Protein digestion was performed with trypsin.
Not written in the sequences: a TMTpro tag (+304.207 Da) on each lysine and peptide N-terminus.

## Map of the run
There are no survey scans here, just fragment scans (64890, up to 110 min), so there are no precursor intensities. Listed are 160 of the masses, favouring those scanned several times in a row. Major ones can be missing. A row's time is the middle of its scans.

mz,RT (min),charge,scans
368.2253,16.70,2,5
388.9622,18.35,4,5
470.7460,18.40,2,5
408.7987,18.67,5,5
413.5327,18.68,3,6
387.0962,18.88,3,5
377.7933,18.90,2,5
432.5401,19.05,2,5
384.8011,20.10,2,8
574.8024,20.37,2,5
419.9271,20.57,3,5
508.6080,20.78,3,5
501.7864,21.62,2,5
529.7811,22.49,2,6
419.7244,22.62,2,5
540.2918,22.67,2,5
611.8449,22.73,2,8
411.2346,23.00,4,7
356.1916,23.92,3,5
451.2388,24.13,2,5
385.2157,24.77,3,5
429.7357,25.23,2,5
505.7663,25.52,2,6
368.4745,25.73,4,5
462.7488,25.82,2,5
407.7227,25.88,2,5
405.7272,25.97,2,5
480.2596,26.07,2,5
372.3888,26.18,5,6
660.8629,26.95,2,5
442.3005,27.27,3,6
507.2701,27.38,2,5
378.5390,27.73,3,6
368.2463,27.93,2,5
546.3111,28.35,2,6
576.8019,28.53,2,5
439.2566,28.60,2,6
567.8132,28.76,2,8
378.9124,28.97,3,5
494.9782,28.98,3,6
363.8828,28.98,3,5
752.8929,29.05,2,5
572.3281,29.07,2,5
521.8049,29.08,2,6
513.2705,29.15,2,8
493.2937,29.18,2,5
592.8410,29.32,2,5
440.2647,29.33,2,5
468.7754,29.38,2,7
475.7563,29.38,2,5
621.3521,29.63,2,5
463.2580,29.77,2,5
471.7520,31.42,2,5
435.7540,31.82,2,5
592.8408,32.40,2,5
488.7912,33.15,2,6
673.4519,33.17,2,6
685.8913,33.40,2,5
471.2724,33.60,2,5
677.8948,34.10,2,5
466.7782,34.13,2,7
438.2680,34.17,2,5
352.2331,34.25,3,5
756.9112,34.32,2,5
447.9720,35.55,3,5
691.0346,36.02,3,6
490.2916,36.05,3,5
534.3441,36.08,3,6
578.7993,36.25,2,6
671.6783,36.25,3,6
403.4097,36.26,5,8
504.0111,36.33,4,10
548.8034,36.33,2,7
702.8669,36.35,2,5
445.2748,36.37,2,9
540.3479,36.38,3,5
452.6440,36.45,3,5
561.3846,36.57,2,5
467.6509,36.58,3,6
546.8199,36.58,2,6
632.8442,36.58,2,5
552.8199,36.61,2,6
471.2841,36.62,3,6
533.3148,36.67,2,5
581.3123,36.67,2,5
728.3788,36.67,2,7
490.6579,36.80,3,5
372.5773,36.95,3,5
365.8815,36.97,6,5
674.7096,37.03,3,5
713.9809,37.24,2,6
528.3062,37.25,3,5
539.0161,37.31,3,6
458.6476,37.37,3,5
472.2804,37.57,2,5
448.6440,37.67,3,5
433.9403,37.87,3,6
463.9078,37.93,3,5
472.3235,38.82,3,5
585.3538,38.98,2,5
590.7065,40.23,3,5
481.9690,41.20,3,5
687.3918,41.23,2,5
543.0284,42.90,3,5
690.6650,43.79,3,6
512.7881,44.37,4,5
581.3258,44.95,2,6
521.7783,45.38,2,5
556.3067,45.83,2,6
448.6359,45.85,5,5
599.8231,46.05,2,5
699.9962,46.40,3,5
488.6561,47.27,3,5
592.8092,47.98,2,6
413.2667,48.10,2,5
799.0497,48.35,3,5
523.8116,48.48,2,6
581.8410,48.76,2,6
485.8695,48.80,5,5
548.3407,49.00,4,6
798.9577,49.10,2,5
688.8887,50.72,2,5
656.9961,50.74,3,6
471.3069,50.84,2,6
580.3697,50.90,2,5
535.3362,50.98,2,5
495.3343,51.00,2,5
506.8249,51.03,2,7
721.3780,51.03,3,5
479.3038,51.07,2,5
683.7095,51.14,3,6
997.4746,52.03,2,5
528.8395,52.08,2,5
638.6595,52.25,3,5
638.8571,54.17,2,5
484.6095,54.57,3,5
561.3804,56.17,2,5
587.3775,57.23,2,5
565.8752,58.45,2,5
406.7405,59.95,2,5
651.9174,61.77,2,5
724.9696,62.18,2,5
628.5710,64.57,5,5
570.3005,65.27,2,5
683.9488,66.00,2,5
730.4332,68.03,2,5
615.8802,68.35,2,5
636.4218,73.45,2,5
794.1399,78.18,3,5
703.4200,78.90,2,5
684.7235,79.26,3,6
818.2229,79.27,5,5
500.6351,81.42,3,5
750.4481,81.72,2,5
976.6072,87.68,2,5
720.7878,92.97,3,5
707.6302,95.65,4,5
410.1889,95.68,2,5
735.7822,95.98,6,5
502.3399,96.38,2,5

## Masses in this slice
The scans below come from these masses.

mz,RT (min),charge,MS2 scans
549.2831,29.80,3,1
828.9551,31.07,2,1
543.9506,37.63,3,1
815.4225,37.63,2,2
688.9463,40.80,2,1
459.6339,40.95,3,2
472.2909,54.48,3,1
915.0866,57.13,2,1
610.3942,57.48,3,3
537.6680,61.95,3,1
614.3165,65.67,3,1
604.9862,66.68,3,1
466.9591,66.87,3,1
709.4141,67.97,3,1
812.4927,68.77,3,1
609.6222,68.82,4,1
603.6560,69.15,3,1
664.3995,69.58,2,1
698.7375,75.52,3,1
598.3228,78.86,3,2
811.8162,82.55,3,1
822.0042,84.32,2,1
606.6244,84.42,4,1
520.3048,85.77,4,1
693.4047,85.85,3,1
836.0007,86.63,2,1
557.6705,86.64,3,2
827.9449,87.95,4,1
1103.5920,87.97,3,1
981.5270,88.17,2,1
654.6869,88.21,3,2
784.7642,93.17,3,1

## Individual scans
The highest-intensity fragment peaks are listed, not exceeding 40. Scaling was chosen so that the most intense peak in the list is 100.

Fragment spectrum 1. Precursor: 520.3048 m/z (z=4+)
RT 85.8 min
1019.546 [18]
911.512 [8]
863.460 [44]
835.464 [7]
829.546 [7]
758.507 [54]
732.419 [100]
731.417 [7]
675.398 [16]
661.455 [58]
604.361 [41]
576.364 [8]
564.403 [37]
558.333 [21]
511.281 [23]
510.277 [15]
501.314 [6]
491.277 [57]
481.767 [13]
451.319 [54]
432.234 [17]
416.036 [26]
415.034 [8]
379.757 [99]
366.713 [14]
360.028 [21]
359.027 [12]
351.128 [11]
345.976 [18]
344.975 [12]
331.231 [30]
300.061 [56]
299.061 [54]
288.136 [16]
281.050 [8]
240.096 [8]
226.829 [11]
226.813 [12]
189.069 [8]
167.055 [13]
Sequence: GEIAGMVGMVAPPLK [99%]
Fragment annotation: {"732.42": "b5", "379.76": "y4^2+", "661.46": "y3", "491.28": "b2", "451.32": "y1", "758.51": "y4", "863.46": "b6", "604.36": "b3", "564.40": "y2", "331.23": "y3^2+", "1019.55": "b8", "288.14": "int(GMV)", "675.40": "b4", "576.36": "a3", "189.07": "int(GM)", "835.46": "a6", "829.55": "y5"}

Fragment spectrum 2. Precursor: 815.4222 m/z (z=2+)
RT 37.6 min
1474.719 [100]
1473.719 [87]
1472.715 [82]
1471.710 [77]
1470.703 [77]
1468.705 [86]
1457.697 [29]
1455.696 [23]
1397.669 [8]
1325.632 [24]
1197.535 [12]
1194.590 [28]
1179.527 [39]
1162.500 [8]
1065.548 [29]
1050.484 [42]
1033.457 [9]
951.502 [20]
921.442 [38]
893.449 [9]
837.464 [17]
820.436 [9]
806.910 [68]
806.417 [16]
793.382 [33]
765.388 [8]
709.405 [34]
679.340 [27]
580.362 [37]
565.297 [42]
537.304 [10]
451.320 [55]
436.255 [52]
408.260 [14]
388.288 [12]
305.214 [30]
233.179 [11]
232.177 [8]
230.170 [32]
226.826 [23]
Sequence: MENNQEEK [99%]
Fragment annotation: {"806.91": "parent-17^2+", "451.32": "y1", "436.26": "b1", "1050.48": "b6", "565.30": "b2", "1179.53": "b7", "921.44": "b5", "580.36": "y2", "709.41": "y3", "793.38": "b4", "305.21": "tag ion", "1065.55": "y6", "1194.59": "y7", "679.34": "b3", "951.50": "y5", "837.46": "y4", "806.42": "parent-18^2+", "408.26": "a1", "537.30": "a2", "820.44": "y4-17", "893.45": "a5", "1033.46": "b6-17", "765.39": "a4", "1162.50": "b7-17"}

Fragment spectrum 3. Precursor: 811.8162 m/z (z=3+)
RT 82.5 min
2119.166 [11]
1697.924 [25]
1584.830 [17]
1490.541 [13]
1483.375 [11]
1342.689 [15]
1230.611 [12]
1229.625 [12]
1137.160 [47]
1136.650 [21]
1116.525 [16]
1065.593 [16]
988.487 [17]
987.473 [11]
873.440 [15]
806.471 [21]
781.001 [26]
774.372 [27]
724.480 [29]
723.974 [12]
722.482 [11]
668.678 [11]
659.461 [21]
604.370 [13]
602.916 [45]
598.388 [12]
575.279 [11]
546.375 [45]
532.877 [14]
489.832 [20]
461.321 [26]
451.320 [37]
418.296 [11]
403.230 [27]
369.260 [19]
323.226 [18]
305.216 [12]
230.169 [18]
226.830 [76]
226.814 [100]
Sequence: KIAGILLENVAQGDEVR [99%]
Fragment annotation: {"602.92": "b6^2+", "546.38": "b5^2+", "403.23": "y3", "774.37": "y7", "781.00": "b9^2+", "461.32": "b3^2+", "659.46": "b7^2+", "489.83": "b4^2+", "369.26": "b1^2+", "1116.53": "y10", "1342.69": "y12", "873.44": "y8", "305.22": "tag ion", "723.97": "b8^2+", "987.47": "y9", "575.28": "y5"}

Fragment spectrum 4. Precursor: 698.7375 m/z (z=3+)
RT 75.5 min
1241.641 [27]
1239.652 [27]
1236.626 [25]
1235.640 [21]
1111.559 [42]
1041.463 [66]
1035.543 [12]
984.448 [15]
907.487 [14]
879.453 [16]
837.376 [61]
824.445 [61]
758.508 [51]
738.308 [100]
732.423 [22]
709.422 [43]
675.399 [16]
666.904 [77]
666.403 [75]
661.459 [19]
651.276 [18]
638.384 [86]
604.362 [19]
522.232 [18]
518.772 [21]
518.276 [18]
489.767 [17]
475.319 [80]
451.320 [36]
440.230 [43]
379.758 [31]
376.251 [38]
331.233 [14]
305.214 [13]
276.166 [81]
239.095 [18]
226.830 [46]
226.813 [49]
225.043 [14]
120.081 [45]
Compared with scan 1, the neutral mass is about 16.00 Da heavier. Shared peaks include that scan's b3, b4, b5, y1, y3, y3^2+, y4 and y4^2+. Shifted by that mass: scan 1's b6 to 879.45, b8 to 1035.54.
Sequence: GEIAGM[Oxidation]VGMVAPPLK [98%]
Fragment annotation: {"758.51": "y4", "451.32": "y1", "379.76": "y4^2+", "732.42": "b5", "604.36": "b3", "661.46": "y3", "675.40": "b4", "879.45": "b6", "331.23": "y3^2+", "305.21": "tag ion", "1035.54": "b8"}
Likely co-fragmented peptide: AVYADTEGFVSEMDTR, 3+, precursor 699.00. Ions: y2 276.17, b2 475.32, y4 522.23, b3 638.38, y5 651.28, b4 709.42, y6 738.31, b5 824.45, y7 837.38, y8 984.45, y9 1041.46, b8 1111.56

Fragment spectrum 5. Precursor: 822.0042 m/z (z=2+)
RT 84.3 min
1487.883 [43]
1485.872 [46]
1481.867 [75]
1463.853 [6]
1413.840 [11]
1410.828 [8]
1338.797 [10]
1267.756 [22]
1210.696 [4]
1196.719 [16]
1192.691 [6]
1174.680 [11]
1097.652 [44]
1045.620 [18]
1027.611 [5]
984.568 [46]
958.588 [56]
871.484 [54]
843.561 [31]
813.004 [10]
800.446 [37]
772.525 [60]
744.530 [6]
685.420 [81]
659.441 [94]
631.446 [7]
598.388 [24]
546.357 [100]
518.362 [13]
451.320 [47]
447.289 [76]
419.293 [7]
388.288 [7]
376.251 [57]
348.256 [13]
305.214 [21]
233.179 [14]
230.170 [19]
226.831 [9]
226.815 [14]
Sequence: AAVLLADSFK [99%]
Fragment annotation: {"546.36": "b3", "659.44": "b4", "685.42": "y3", "447.29": "b2", "772.53": "b5", "376.25": "b1", "958.59": "b7", "871.48": "y5", "451.32": "y1", "984.57": "y6", "1097.65": "y7", "800.45": "y4", "843.56": "b6", "598.39": "y2", "1267.76": "y9", "305.21": "tag ion", "1045.62": "b8", "1196.72": "y8", "348.26": "a1", "518.36": "a3", "1174.68": "b9-18", "813.00": "parent-18^2+", "419.29": "a2", "631.45": "a4", "1192.69": "b9", "744.53": "a5", "1027.61": "b8-18"}

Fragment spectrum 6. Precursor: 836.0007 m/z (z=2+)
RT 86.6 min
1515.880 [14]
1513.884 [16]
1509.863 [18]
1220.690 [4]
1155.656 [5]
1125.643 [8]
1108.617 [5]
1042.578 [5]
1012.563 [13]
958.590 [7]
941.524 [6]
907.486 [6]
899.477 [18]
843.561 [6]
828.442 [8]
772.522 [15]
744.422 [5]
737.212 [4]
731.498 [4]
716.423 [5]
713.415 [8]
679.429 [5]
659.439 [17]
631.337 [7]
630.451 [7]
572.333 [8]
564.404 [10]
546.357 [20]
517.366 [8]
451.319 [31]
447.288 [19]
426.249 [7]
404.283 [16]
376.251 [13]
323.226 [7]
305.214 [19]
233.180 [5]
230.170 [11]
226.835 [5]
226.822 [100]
Compared with scan 5, the neutral mass is about 27.99 Da heavier. Recurring here: scan 5's b1, b2, b3, b4, b5, b6, b7 and y1. Moved by the same mass: scan 5's b9 to 1220.69, y3 to 713.42, y4 to 828.44, y5 to 899.48, y6 to 1012.56.
Sequence: AAVLLADS[Formyl]FK [90%]
Fragment annotation: {"451.32": "y1", "546.36": "b3", "305.21": "tag ion", "447.29": "b2", "899.48": "y5", "659.44": "b4", "772.52": "b5", "376.25": "b1", "1012.56": "y6", "828.44": "y4", "1125.64": "y7", "713.42": "y3", "958.59": "b7", "843.56": "b6", "1108.62": "y7-17", "1220.69": "b9"}

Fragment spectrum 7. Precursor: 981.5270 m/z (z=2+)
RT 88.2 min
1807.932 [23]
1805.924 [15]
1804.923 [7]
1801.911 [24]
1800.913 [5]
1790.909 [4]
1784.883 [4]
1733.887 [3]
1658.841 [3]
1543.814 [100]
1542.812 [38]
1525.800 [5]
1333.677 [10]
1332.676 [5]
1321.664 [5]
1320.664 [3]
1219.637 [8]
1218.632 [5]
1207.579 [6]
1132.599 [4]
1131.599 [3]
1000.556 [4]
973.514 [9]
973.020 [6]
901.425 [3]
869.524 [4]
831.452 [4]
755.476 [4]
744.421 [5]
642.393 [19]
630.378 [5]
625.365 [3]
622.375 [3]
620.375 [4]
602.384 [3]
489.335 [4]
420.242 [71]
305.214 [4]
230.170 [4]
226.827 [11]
Sequence: DPLNSMMNIPAVLSR [99%]
Fragment annotation: {"420.24": "b1", "1542.81": "y14", "642.39": "y6", "973.51": "parent-17^2+ 13C", "973.02": "parent-17^2+", "1207.58": "b8", "1321.66": "b9 13C", "744.42": "b4", "630.38": "b3", "1332.68": "y12", "1218.63": "y11", "831.45": "b5", "305.21": "tag ion", "755.48": "y7", "869.52": "y8", "1000.56": "y9", "1132.60": "y10 13C", "625.37": "y6-17", "602.38": "a3", "1320.66": "b9", "1131.60": "y10"}

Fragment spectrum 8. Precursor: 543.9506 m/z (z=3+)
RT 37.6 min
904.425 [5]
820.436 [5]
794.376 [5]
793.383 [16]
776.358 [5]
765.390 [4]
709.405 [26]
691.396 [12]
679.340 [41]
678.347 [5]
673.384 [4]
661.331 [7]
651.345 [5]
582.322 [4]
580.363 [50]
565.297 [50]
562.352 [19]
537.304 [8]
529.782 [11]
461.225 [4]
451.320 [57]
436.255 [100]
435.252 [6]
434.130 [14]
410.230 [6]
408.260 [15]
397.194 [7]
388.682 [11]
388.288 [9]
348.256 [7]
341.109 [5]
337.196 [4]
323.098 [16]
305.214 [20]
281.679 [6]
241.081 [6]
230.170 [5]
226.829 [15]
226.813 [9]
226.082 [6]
The same neutral mass as scan 2, at another charge and at about the same time. The peaks in common include that scan's b1, b2, b3, b4, y1, y2 and y3.
Sequence: MENNQEEK [99%]
Fragment annotation: {"436.26": "b1", "451.32": "y1", "580.36": "y2", "565.30": "b2", "679.34": "b3", "709.41": "y3", "305.21": "tag ion", "562.35": "y2-18", "793.38": "b4", "408.26": "a1", "691.40": "y3-18", "537.30": "a2", "661.33": "b3-18", "410.23": "y4-18^2+", "281.68": "y2-18^2+", "651.35": "a3", "776.36": "b4-17", "820.44": "y4-17", "765.39": "a4"}

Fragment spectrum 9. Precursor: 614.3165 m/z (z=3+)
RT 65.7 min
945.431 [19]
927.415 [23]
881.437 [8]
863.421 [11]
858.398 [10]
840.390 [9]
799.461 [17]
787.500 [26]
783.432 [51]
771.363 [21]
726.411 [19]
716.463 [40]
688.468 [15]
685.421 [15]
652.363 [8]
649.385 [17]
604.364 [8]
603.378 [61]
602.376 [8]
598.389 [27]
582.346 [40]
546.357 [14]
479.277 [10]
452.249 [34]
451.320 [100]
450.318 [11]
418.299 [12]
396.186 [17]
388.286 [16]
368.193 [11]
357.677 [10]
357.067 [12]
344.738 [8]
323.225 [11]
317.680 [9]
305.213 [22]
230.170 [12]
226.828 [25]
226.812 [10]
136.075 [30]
Sequence: M[Oxidation]FDGSSIGGW[Dioxidation]K [90%]
Fragment annotation: {"451.32": "y1", "783.43": "y4", "452.25": "b1", "927.42": "b6-18", "305.21": "tag ion", "771.36": "b4", "945.43": "b6", "726.41": "y3", "858.40": "b5", "840.39": "b5-18", "652.36": "y2-17", "881.44": "b6-64"}

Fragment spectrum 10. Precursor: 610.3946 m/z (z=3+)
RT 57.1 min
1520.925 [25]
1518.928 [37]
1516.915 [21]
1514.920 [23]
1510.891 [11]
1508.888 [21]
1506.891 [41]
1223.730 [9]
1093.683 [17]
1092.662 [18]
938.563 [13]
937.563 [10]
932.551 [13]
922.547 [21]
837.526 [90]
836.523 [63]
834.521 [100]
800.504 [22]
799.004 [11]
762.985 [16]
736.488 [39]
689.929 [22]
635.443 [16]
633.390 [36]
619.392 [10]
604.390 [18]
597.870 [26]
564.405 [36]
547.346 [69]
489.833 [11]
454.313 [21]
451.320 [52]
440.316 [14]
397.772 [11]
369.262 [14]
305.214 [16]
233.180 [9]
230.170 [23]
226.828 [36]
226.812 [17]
Sequence: KGLADTALK [99%]
Fragment annotation: {"547.35": "b5^2+", "451.32": "y1", "736.49": "y4", "633.39": "b7^2+", "564.41": "y2", "597.87": "b6^2+", "689.93": "b8^2+", "454.31": "b3^2+", "922.55": "y6", "604.39": "parent-18^3+", "1092.66": "y8", "1093.68": "b5", "305.21": "tag ion", "635.44": "y3", "369.26": "b1^2+", "489.83": "b4^2+", "397.77": "b2^2+"}

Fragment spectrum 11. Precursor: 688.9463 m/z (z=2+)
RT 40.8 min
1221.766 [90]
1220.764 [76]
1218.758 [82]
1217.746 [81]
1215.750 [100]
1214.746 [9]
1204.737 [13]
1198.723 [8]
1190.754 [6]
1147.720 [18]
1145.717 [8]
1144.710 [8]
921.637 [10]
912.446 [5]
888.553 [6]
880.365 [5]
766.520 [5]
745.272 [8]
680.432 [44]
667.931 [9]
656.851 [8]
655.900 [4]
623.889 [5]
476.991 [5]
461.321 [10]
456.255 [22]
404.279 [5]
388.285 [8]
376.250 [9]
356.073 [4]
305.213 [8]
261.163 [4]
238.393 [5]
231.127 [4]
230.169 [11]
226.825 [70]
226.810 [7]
Sequence: ALKPSPR [90%]
Fragment annotation: {"680.43": "parent-17^2+", "456.26": "y4", "921.64": "b3", "376.25": "b1", "305.21": "tag ion", "888.55": "y5"}

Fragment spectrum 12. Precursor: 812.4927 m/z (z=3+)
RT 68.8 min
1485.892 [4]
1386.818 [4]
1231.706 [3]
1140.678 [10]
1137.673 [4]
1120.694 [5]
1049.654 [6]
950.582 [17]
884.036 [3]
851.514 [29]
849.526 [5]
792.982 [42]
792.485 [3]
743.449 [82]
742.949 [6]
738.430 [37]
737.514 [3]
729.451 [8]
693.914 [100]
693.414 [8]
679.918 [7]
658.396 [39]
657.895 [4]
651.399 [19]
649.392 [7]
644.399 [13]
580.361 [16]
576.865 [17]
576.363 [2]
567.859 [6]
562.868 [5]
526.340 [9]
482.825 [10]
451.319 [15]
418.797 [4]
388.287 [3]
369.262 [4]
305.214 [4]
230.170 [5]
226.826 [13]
Sequence: KVQSTYAVVLSAEK [99%]
Fragment annotation: {"693.91": "b7^2+", "743.45": "b8^2+", "792.98": "b9^2+", "658.40": "b6^2+", "738.43": "y4", "851.51": "y5", "651.40": "y3", "576.87": "b5^2+", "950.58": "y6", "580.36": "y2", "451.32": "y1", "482.83": "b3^2+", "526.34": "b4^2+", "649.39": "b6-18^2+", "567.86": "b5-18^2+", "1049.65": "y7", "849.53": "b10^2+", "1120.69": "y8", "369.26": "b1^2+", "1386.82": "b7", "305.21": "tag ion", "1485.89": "b8", "418.80": "b2^2+", "884.04": "b11-18^2+", "737.51": "b1"}

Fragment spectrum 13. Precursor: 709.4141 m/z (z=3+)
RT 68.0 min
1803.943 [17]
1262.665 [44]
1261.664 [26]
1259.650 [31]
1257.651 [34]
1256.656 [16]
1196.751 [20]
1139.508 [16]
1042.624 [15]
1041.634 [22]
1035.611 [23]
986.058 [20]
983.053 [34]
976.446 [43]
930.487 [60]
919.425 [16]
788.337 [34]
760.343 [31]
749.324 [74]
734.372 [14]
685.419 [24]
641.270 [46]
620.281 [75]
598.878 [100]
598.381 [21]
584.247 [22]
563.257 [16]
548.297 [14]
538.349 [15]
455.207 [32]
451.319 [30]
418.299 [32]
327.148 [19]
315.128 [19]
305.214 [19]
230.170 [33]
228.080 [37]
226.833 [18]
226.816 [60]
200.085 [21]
Sequence: LSFYDPEKSK [90%]
Fragment annotation: {"598.88": "y5^2+", "930.49": "b5", "418.30": "b1", "451.32": "y1", "1196.75": "y5", "305.21": "tag ion", "538.35": "y2"}

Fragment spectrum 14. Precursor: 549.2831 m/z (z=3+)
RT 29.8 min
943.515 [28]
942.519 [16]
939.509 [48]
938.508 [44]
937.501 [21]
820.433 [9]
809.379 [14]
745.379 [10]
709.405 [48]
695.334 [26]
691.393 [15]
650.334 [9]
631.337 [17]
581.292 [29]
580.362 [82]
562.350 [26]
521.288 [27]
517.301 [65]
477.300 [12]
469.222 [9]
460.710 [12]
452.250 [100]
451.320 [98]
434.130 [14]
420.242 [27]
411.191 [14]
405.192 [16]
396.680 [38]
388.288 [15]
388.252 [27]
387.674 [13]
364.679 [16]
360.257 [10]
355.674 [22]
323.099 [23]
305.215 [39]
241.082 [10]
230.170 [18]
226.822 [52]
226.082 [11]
Compared with scan 8, the neutral mass is about 16.00 Da heavier. Shared peaks include scan 8's y1, y2 and y3. Shifted by that mass: that scan's b1 to 452.25, b2 to 581.29, b3 to 695.33, b4 to 809.38.
Sequence: M[Oxidation]ENNQEEK [99%]
Fragment annotation: {"452.25": "b1", "451.32": "y1", "580.36": "y2", "709.41": "y3", "305.22": "tag ion", "581.29": "b2", "695.33": "b3", "562.35": "y2-18", "631.34": "b3-64", "691.39": "y3-18", "809.38": "b4", "745.38": "b4-64", "820.43": "y4-17"}

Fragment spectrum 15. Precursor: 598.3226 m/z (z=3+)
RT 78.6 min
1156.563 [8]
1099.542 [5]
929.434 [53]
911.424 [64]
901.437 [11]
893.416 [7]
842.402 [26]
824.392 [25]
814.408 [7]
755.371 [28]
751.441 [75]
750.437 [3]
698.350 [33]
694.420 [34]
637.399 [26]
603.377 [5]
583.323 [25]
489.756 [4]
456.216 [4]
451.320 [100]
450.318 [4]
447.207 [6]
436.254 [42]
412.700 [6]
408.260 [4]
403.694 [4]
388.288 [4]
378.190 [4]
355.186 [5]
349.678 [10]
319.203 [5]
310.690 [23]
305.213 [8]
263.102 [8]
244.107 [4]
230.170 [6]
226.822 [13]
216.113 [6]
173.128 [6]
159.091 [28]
Sequence: MFDGSSIGGWK [99%]
Fragment annotation: {"451.32": "y1", "751.44": "y4", "911.42": "b6-18", "929.43": "b6", "436.25": "b1", "694.42": "y3", "698.35": "b3", "159.09": "Imm-W", "755.37": "b4", "637.40": "y2", "842.40": "b5", "824.39": "b5-18", "583.32": "b2", "310.69": "y2-17^2+", "901.44": "a6", "263.10": "int(FD)", "305.21": "tag ion", "1156.56": "b9", "814.41": "a5", "216.11": "int(GW-28)", "319.20": "y2^2+", "1099.54": "b8", "408.26": "a1", "244.11": "int(GW)"}

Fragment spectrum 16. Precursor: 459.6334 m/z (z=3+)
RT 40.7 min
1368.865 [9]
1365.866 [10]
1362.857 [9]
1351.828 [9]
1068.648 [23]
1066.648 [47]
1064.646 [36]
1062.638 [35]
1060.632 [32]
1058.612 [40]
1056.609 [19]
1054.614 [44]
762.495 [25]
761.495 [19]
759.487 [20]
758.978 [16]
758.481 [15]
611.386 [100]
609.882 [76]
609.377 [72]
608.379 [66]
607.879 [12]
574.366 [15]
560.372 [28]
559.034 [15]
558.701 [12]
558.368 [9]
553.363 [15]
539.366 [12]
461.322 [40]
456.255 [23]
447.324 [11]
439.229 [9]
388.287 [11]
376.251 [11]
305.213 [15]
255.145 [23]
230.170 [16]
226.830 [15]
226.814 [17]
Sequence: ALKPSPR [90%]
Fragment annotation: {"461.32": "b3^2+", "456.26": "y4", "255.15": "y2-17", "305.21": "tag ion", "553.36": "b5^2+", "376.25": "b1", "439.23": "y4-17"}

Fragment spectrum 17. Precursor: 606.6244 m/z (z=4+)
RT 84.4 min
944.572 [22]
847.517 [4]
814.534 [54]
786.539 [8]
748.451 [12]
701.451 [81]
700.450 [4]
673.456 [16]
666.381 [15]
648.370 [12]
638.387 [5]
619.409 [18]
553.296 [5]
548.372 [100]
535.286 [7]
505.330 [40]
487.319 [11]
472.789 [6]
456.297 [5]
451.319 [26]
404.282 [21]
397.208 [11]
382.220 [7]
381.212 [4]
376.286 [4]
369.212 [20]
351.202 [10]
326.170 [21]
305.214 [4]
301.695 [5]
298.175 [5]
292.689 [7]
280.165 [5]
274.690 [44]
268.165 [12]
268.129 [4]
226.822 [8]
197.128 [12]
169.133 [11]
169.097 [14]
Sequence: VTPVIPAVTPSIPVEAPK [99%]
Fragment annotation: {"548.37": "y2", "701.45": "b4", "814.53": "b5", "274.69": "y2^2+", "505.33": "b2", "451.32": "y1", "944.57": "y6", "404.28": "b1", "326.17": "int(PVE)", "369.21": "int(PAVT)", "619.41": "y3", "673.46": "a4", "169.10": "int(PA)", "748.45": "y4", "197.13": "int(PV)", "268.17": "int(PAV)", "169.13": "int(PV-28)", "397.21": "int(PVEA)", "487.32": "b2-18", "786.54": "a5", "472.79": "y6^2+", "553.30": "int(PAVTPS)", "280.17": "int(TPV-18)", "301.70": "y3-17^2+", "298.18": "int(TPV)", "305.21": "tag ion", "376.29": "a1", "847.52": "y5"}

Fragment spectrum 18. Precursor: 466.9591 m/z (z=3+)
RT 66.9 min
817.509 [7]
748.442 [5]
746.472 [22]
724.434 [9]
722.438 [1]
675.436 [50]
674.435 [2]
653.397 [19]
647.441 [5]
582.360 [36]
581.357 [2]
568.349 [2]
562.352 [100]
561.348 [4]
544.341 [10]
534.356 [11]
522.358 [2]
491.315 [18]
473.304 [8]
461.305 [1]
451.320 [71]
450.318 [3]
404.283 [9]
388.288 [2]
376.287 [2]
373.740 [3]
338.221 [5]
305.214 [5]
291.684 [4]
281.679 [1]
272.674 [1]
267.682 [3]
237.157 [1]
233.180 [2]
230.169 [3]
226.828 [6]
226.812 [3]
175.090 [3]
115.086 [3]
Sequence: VSAIAAMK [99%]
Fragment annotation: {"562.35": "b3", "451.32": "y1", "675.44": "b4", "582.36": "y2", "746.47": "b5", "653.40": "y3", "491.32": "b2", "534.36": "a3", "544.34": "b3-18", "404.28": "b1", "724.43": "y4", "473.30": "b2-18", "817.51": "b6", "647.44": "a4", "305.21": "tag ion", "291.68": "y2^2+", "376.29": "a1"}

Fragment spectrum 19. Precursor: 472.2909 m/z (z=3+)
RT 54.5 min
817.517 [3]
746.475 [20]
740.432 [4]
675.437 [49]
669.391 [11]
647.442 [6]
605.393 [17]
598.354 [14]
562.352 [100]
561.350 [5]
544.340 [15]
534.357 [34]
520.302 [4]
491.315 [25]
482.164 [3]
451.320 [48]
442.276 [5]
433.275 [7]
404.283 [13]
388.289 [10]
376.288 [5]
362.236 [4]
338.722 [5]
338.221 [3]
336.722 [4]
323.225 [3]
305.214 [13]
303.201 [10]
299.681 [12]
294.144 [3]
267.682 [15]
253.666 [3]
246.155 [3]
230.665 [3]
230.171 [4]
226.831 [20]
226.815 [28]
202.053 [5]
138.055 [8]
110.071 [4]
Against scan 18, the neutral mass is about 16.00 Da heavier. Shared peaks include that scan's b1, b2, b3, b4, b5, b6 and y1. Moved by the same mass, divided by the ion's charge: scan 18's y2 to 598.35, y2^2+ to 299.68, y3 to 669.39, y4 to 740.43.
Sequence: VSAIAAM[Oxidation]K [99%]
Fragment annotation: {"562.35": "b3", "675.44": "b4", "451.32": "y1", "534.36": "a3", "491.32": "b2", "746.48": "b5", "605.39": "y3-64", "267.68": "y2-64^2+", "544.34": "b3-18", "598.35": "y2", "305.21": "tag ion", "404.28": "b1", "299.68": "y2^2+", "669.39": "y3", "647.44": "a4", "376.29": "a1", "740.43": "y4", "817.52": "b6"}

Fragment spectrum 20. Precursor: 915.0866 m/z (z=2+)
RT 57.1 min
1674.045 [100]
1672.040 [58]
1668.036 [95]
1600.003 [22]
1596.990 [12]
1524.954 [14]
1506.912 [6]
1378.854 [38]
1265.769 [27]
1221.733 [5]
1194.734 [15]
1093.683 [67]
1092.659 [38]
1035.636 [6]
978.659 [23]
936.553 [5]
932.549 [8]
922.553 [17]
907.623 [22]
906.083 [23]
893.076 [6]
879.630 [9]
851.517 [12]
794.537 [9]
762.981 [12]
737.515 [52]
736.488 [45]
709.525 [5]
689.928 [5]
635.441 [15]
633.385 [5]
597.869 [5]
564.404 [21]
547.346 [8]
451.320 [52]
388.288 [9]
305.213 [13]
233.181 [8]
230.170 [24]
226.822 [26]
Same neutral mass as scan 10, at another charge and at about the same time. The peaks in common include scan 10's b7^2+, b8^2+, y1, y2, y3, y4, y6 and y8.
Sequence: KGLADTALK [99%]
Fragment annotation: {"1093.68": "b5", "451.32": "y1", "737.52": "b1", "736.49": "y4", "1092.66": "y8", "1378.85": "b8", "1265.77": "b7", "978.66": "b4", "906.08": "parent-18^2+", "907.62": "b3", "564.40": "y2", "922.55": "y6", "635.44": "y3", "1194.73": "b6", "305.21": "tag ion", "851.52": "y5", "794.54": "b2", "879.63": "a3", "547.35": "b5^2+", "1035.64": "y7", "597.87": "b6^2+", "689.93": "b8^2+", "633.39": "b7^2+", "709.53": "a1"}

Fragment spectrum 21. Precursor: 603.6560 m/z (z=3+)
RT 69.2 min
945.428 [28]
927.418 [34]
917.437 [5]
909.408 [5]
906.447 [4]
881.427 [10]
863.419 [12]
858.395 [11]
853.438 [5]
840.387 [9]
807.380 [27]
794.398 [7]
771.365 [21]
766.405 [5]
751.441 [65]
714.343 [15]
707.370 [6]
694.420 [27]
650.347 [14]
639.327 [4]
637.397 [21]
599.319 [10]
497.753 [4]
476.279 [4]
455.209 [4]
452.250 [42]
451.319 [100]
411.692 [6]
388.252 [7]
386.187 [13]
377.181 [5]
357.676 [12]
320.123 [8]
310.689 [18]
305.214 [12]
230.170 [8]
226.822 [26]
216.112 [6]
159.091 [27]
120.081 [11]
Relative to scan 15, this peptide measures about 16.00 Da heavier. Shared peaks include that scan's y1, y2, y3 and y4. Shifted by that mass: scan 15's b1 to 452.25, b2 to 599.32, b3 to 714.34, b4 to 771.37, b5 to 858.40.
Sequence: M[Oxidation]FDGSSIGGWK [99%]
Fragment annotation: {"451.32": "y1", "751.44": "y4", "452.25": "b1", "927.42": "b6-18", "945.43": "b6", "694.42": "y3", "159.09": "Imm-W", "771.37": "b4", "637.40": "y2", "310.69": "y2-17^2+", "714.34": "b3", "650.35": "b3-64", "305.21": "tag ion", "858.40": "b5", "120.08": "Imm-F", "881.43": "b6-64", "599.32": "b2", "840.39": "b5-18", "320.12": "int(FDG)", "794.40": "b5-64", "707.37": "b4-64", "917.44": "a6", "476.28": "y6^2+"}

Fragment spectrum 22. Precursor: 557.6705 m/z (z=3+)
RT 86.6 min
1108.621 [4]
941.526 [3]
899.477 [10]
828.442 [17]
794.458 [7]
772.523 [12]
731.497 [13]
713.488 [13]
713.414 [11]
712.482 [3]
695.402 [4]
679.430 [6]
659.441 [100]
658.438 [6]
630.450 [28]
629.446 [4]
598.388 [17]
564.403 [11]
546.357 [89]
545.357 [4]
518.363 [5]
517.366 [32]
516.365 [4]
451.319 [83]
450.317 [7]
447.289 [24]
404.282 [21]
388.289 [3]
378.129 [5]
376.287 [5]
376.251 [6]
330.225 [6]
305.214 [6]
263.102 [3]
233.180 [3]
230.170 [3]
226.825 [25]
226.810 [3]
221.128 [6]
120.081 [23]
Same neutral mass as scan 6, at another charge and at about the same time. The peaks in common include that scan's b2, b3, b4, b5, y1, y3, y4 and y5.
Sequence: AAVLLADS[Formyl]FK [90%]
Fragment annotation: {"659.44": "b4", "546.36": "b3", "451.32": "y1", "447.29": "b2", "120.08": "Imm-F", "598.39": "y2", "828.44": "y4", "772.52": "b5", "713.41": "y3", "899.48": "y5", "376.25": "b1", "305.21": "tag ion", "518.36": "a3", "378.13": "int(DS[Formyl]F)", "695.40": "y3-18", "1108.62": "y7-17", "263.10": "int(S[Formyl]F)"}

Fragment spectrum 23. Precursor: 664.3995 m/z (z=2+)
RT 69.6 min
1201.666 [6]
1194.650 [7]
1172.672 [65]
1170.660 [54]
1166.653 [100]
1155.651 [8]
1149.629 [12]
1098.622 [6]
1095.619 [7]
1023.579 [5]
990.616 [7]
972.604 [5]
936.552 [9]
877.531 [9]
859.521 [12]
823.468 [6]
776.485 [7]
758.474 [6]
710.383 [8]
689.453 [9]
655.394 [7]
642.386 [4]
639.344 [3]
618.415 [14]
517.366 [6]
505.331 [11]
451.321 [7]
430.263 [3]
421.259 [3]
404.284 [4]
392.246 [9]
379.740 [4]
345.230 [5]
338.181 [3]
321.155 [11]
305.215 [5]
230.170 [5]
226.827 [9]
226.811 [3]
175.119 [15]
Sequence: SLIASTLYR [99%]
Fragment annotation: {"175.12": "y1", "618.42": "b3", "859.52": "b6-18", "321.16": "y2-17", "505.33": "b2", "877.53": "b6", "689.45": "b4", "392.25": "b1", "936.55": "y8", "710.38": "y6", "655.39": "parent-18^2+", "776.49": "b5", "990.62": "b7", "823.47": "y7", "758.47": "b5-18", "305.22": "tag ion", "972.60": "b7-18", "338.18": "y2", "639.34": "y5"}

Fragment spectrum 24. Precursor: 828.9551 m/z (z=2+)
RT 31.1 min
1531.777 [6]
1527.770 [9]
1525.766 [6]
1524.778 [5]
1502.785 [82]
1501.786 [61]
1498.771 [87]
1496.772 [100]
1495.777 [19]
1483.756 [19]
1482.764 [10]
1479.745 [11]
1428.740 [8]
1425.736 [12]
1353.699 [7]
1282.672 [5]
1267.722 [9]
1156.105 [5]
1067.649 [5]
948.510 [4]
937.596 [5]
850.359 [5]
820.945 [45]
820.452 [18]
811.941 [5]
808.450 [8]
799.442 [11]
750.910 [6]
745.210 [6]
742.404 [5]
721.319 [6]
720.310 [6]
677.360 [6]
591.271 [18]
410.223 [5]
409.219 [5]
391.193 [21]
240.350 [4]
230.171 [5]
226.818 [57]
Sequence: AKEEAESER [90%]
Fragment annotation: {"391.19": "y3", "1483.76": "b8 13C", "820.45": "parent-17^2+", "591.27": "y5", "1482.76": "b8", "720.31": "y6", "937.60": "b3"}

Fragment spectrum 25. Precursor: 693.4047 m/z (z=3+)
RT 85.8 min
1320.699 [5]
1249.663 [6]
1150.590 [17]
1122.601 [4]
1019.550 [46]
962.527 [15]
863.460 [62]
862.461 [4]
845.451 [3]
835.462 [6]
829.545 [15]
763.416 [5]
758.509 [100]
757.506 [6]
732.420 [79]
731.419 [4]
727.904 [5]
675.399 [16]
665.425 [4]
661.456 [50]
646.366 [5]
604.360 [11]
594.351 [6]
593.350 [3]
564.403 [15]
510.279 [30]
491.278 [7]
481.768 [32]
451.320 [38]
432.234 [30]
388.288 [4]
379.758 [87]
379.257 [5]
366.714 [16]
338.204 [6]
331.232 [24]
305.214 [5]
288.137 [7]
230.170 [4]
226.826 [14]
The same neutral mass as scan 1, in a different charge state and at about the same time. Recurring here: that scan's b8, y1, y2, y3, y3^2+, y4, y4^2+ and y5.
Sequence: GEIAGMVGMVAPPLK [99%]
Fragment annotation: {"758.51": "y4", "379.76": "y4^2+", "732.42": "b5", "863.46": "b6", "661.46": "y3", "1019.55": "b8", "451.32": "y1", "331.23": "y3^2+", "1150.59": "b9", "675.40": "b4", "829.55": "y5", "962.53": "b7", "564.40": "y2", "604.36": "b3", "491.28": "b2", "288.14": "int(GMV)", "835.46": "a6", "1249.66": "b10", "305.21": "tag ion", "1320.70": "b11", "1122.60": "a9", "845.45": "b6-18"}

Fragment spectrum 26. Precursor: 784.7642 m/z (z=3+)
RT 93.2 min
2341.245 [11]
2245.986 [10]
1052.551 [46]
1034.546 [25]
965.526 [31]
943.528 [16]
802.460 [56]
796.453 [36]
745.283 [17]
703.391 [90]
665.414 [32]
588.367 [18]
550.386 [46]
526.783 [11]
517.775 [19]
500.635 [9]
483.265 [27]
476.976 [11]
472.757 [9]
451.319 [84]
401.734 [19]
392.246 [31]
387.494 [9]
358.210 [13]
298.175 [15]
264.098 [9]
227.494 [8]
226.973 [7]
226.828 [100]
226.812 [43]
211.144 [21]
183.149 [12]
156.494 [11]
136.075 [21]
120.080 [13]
Sequence: SPVDVYSPLFFMDVK [99%]
Fragment annotation: {"703.39": "b4", "451.32": "y1", "802.46": "b5", "1052.55": "b7", "550.39": "y2", "796.45": "y4", "665.41": "y3", "392.25": "b1", "965.53": "b6", "1034.55": "b7-18", "136.08": "Imm-Y", "211.14": "int(PL)", "588.37": "b3", "943.53": "y5", "298.18": "int(SPL)", "358.21": "int(PLF)", "120.08": "Imm-F", "183.15": "int(PL-28)"}

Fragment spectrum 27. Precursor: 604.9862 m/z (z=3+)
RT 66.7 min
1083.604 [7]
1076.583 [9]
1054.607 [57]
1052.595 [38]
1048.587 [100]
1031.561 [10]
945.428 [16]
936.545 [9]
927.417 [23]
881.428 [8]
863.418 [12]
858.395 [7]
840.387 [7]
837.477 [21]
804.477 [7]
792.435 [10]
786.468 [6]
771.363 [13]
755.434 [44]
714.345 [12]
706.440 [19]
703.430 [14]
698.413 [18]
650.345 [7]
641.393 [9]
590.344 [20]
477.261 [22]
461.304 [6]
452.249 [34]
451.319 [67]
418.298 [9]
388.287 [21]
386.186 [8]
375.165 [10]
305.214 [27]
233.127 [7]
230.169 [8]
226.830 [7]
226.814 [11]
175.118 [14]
Relative to scan 21, this peptide measures about 3.99 Da heavier. Shared peaks include scan 21's b1, b3, b4, b5, b6 and y1. Shifted by that mass: that scan's y2 to 641.39, y3 to 698.41, y4 to 755.43.
Sequence: M[Oxidation]FDGSSIGGW[Trp->Kynurenin]K [90%]
Fragment annotation: {"451.32": "y1", "755.43": "y4", "452.25": "b1", "305.21": "tag ion", "927.42": "b6-18", "698.41": "y3", "945.43": "b6", "771.36": "b4", "714.35": "b3", "641.39": "y2", "881.43": "b6-64", "858.40": "b5", "650.35": "b3-64", "840.39": "b5-18"}

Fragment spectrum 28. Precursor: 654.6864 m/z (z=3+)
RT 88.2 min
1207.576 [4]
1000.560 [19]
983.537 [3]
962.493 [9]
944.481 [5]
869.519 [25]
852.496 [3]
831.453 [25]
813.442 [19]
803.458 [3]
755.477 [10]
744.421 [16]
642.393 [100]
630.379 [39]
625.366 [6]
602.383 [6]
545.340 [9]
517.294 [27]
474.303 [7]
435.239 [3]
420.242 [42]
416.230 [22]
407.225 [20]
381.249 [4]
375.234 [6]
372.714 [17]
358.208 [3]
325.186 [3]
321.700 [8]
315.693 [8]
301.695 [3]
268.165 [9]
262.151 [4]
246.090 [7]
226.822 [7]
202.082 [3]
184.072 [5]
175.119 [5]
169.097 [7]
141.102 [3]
Same neutral mass as scan 7, in a different charge state and at about the same time. The peaks in common include scan 7's b3, b4, b5, b8, y6, y7, y8 and y9.
Sequence: DPLNSMMNIPAVLSR [99%]
Fragment annotation: {"642.39": "y6", "420.24": "b1", "630.38": "b3", "517.29": "b2", "831.45": "b5", "869.52": "y8", "813.44": "b5-18", "1000.56": "y9", "744.42": "b4", "755.48": "y7", "268.17": "int(PAV)", "545.34": "y5", "962.49": "b6", "321.70": "y6^2+", "246.09": "int(MN)", "169.10": "int(PA)", "474.30": "y4", "625.37": "y6-17", "602.38": "a3", "375.23": "y3", "184.07": "int(NS-18)", "175.12": "y1", "944.48": "b6-18", "1207.58": "b8", "381.25": "int(IPAV)", "262.15": "y2", "803.46": "a5", "325.19": "int(PLN)", "983.54": "y9-17", "358.21": "y3-17", "852.50": "y8-17", "141.10": "int(PA-28)", "202.08": "int(NS)"}

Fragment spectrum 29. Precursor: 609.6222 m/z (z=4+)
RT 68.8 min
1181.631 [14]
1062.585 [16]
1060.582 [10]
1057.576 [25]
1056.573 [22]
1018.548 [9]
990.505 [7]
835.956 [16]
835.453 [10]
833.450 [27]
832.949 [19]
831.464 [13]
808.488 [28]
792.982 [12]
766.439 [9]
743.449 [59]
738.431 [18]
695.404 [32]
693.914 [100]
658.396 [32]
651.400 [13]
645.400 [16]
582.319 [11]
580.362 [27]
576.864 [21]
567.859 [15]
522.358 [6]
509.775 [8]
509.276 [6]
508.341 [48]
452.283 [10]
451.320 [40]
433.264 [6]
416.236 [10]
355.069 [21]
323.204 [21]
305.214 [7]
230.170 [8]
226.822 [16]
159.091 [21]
The same neutral mass as scan 12, at another charge and at about the same time. Shared peaks include that scan's b6^2+, b7^2+, b8^2+, b9^2+, y1, y2, y3 and y4.
Sequence: KVQSTYAVVLSAEK [99%]
Fragment annotation: {"693.91": "b7^2+", "743.45": "b8^2+", "451.32": "y1", "658.40": "b6^2+", "580.36": "y2", "576.86": "b5^2+", "738.43": "y4", "567.86": "b5-18^2+", "651.40": "y3", "792.98": "b9^2+", "305.21": "tag ion"}
Likely co-fragmented peptide: YGGLLWGEHGK, 3+, precursor 609.01. Ions: y2 508.34, b3 582.32, y3 645.40, b4 695.40, b5 808.49, y5 831.46

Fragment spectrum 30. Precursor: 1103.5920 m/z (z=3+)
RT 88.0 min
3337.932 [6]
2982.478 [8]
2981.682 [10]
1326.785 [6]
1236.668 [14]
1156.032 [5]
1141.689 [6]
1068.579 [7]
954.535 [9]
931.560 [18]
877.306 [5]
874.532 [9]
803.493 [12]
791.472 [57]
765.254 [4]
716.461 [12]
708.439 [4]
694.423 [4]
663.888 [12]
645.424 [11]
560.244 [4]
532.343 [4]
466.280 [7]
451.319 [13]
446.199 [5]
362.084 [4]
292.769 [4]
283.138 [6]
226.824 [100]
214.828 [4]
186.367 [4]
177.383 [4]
Sequence: GIGLASAGPLNAETGTLMNPANYPGWK [99%]
Fragment annotation: {"791.47": "y4", "931.56": "b8", "1236.67": "y8", "451.32": "y1", "716.46": "b5", "803.49": "b6", "645.42": "b4", "954.54": "y5", "874.53": "b7", "1068.58": "y6", "283.14": "int(NPA)", "1141.69": "b10", "694.42": "y3", "532.34": "b3"}

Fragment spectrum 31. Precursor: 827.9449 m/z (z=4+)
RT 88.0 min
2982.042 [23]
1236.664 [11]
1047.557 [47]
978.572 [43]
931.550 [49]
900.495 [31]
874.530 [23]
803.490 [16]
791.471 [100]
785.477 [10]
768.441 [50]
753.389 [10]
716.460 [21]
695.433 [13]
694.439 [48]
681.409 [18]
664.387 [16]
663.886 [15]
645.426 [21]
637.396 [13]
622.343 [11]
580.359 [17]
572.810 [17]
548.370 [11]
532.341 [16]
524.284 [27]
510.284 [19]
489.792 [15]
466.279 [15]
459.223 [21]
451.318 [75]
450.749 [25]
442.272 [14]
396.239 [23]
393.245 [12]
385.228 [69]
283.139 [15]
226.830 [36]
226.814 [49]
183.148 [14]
Same neutral mass as scan 30, in a different charge state and at about the same time. Recurring here: scan 30's b4, b5, b6, b7, b8, y1, y4 and y8.
Sequence: GIGLASAGPLNAETGTLMNPANYPGWK [90%]
Fragment annotation: {"791.47": "y4", "451.32": "y1", "931.55": "b8", "874.53": "b7", "396.24": "y4^2+", "716.46": "b5", "645.43": "b4", "803.49": "b6", "532.34": "b3", "283.14": "int(NPA)", "637.40": "y2", "1236.66": "y8", "785.48": "b6-18"}

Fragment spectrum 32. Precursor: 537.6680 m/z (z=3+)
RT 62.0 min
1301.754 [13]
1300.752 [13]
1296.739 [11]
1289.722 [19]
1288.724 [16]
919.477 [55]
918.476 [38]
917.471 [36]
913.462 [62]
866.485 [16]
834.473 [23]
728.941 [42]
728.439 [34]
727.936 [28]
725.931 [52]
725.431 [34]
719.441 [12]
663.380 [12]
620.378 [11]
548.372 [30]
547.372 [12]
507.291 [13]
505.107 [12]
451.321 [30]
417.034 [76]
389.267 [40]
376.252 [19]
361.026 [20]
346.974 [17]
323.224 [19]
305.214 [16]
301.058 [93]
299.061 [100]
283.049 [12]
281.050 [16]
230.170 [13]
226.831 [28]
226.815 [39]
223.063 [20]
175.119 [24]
Sequence: AMLVDVAKR [90%]
Fragment annotation: {"389.27": "y4^2+", "175.12": "y1", "834.47": "b5", "376.25": "b1", "305.21": "tag ion", "507.29": "b2", "719.44": "b4", "620.38": "b3"}

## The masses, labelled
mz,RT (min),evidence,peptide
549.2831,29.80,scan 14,M[Oxidation]ENNQEEK
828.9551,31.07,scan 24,AKEEAESER
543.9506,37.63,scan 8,MENNQEEK
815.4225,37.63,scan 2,MENNQEEK
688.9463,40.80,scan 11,ALKPSPR
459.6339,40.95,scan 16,ALKPSPR
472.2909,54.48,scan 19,VSAIAAM[Oxidation]K
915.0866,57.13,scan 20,KGLADTALK
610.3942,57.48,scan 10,KGLADTALK
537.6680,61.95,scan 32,AMLVDVAKR
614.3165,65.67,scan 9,M[Oxidation]FDGSSIGGW[Dioxidation]K
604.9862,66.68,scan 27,M[Oxidation]FDGSSIGGW[Trp->Kynurenin]K
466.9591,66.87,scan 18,VSAIAAMK
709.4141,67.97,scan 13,LSFYDPEKSK
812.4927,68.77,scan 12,KVQSTYAVVLSAEK
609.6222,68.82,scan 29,KVQSTYAVVLSAEK
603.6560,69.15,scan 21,M[Oxidation]FDGSSIGGWK
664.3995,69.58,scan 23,SLIASTLYR
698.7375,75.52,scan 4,GEIAGM[Oxidation]VGMVAPPLK
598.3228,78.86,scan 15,MFDGSSIGGWK
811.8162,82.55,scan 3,KIAGILLENVAQGDEVR
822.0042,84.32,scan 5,AAVLLADSFK
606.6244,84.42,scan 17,VTPVIPAVTPSIPVEAPK
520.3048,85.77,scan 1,GEIAGMVGMVAPPLK
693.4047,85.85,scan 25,GEIAGMVGMVAPPLK
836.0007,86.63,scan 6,AAVLLADS[Formyl]FK
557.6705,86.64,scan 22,AAVLLADS[Formyl]FK
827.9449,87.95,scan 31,GIGLASAGPLNAETGTLMNPANYPGWK
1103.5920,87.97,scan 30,GIGLASAGPLNAETGTLMNPANYPGWK
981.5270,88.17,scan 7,DPLNSMMNIPAVLSR
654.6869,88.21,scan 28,DPLNSMMNIPAVLSR
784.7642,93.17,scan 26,SPVDVYSPLFFMDVK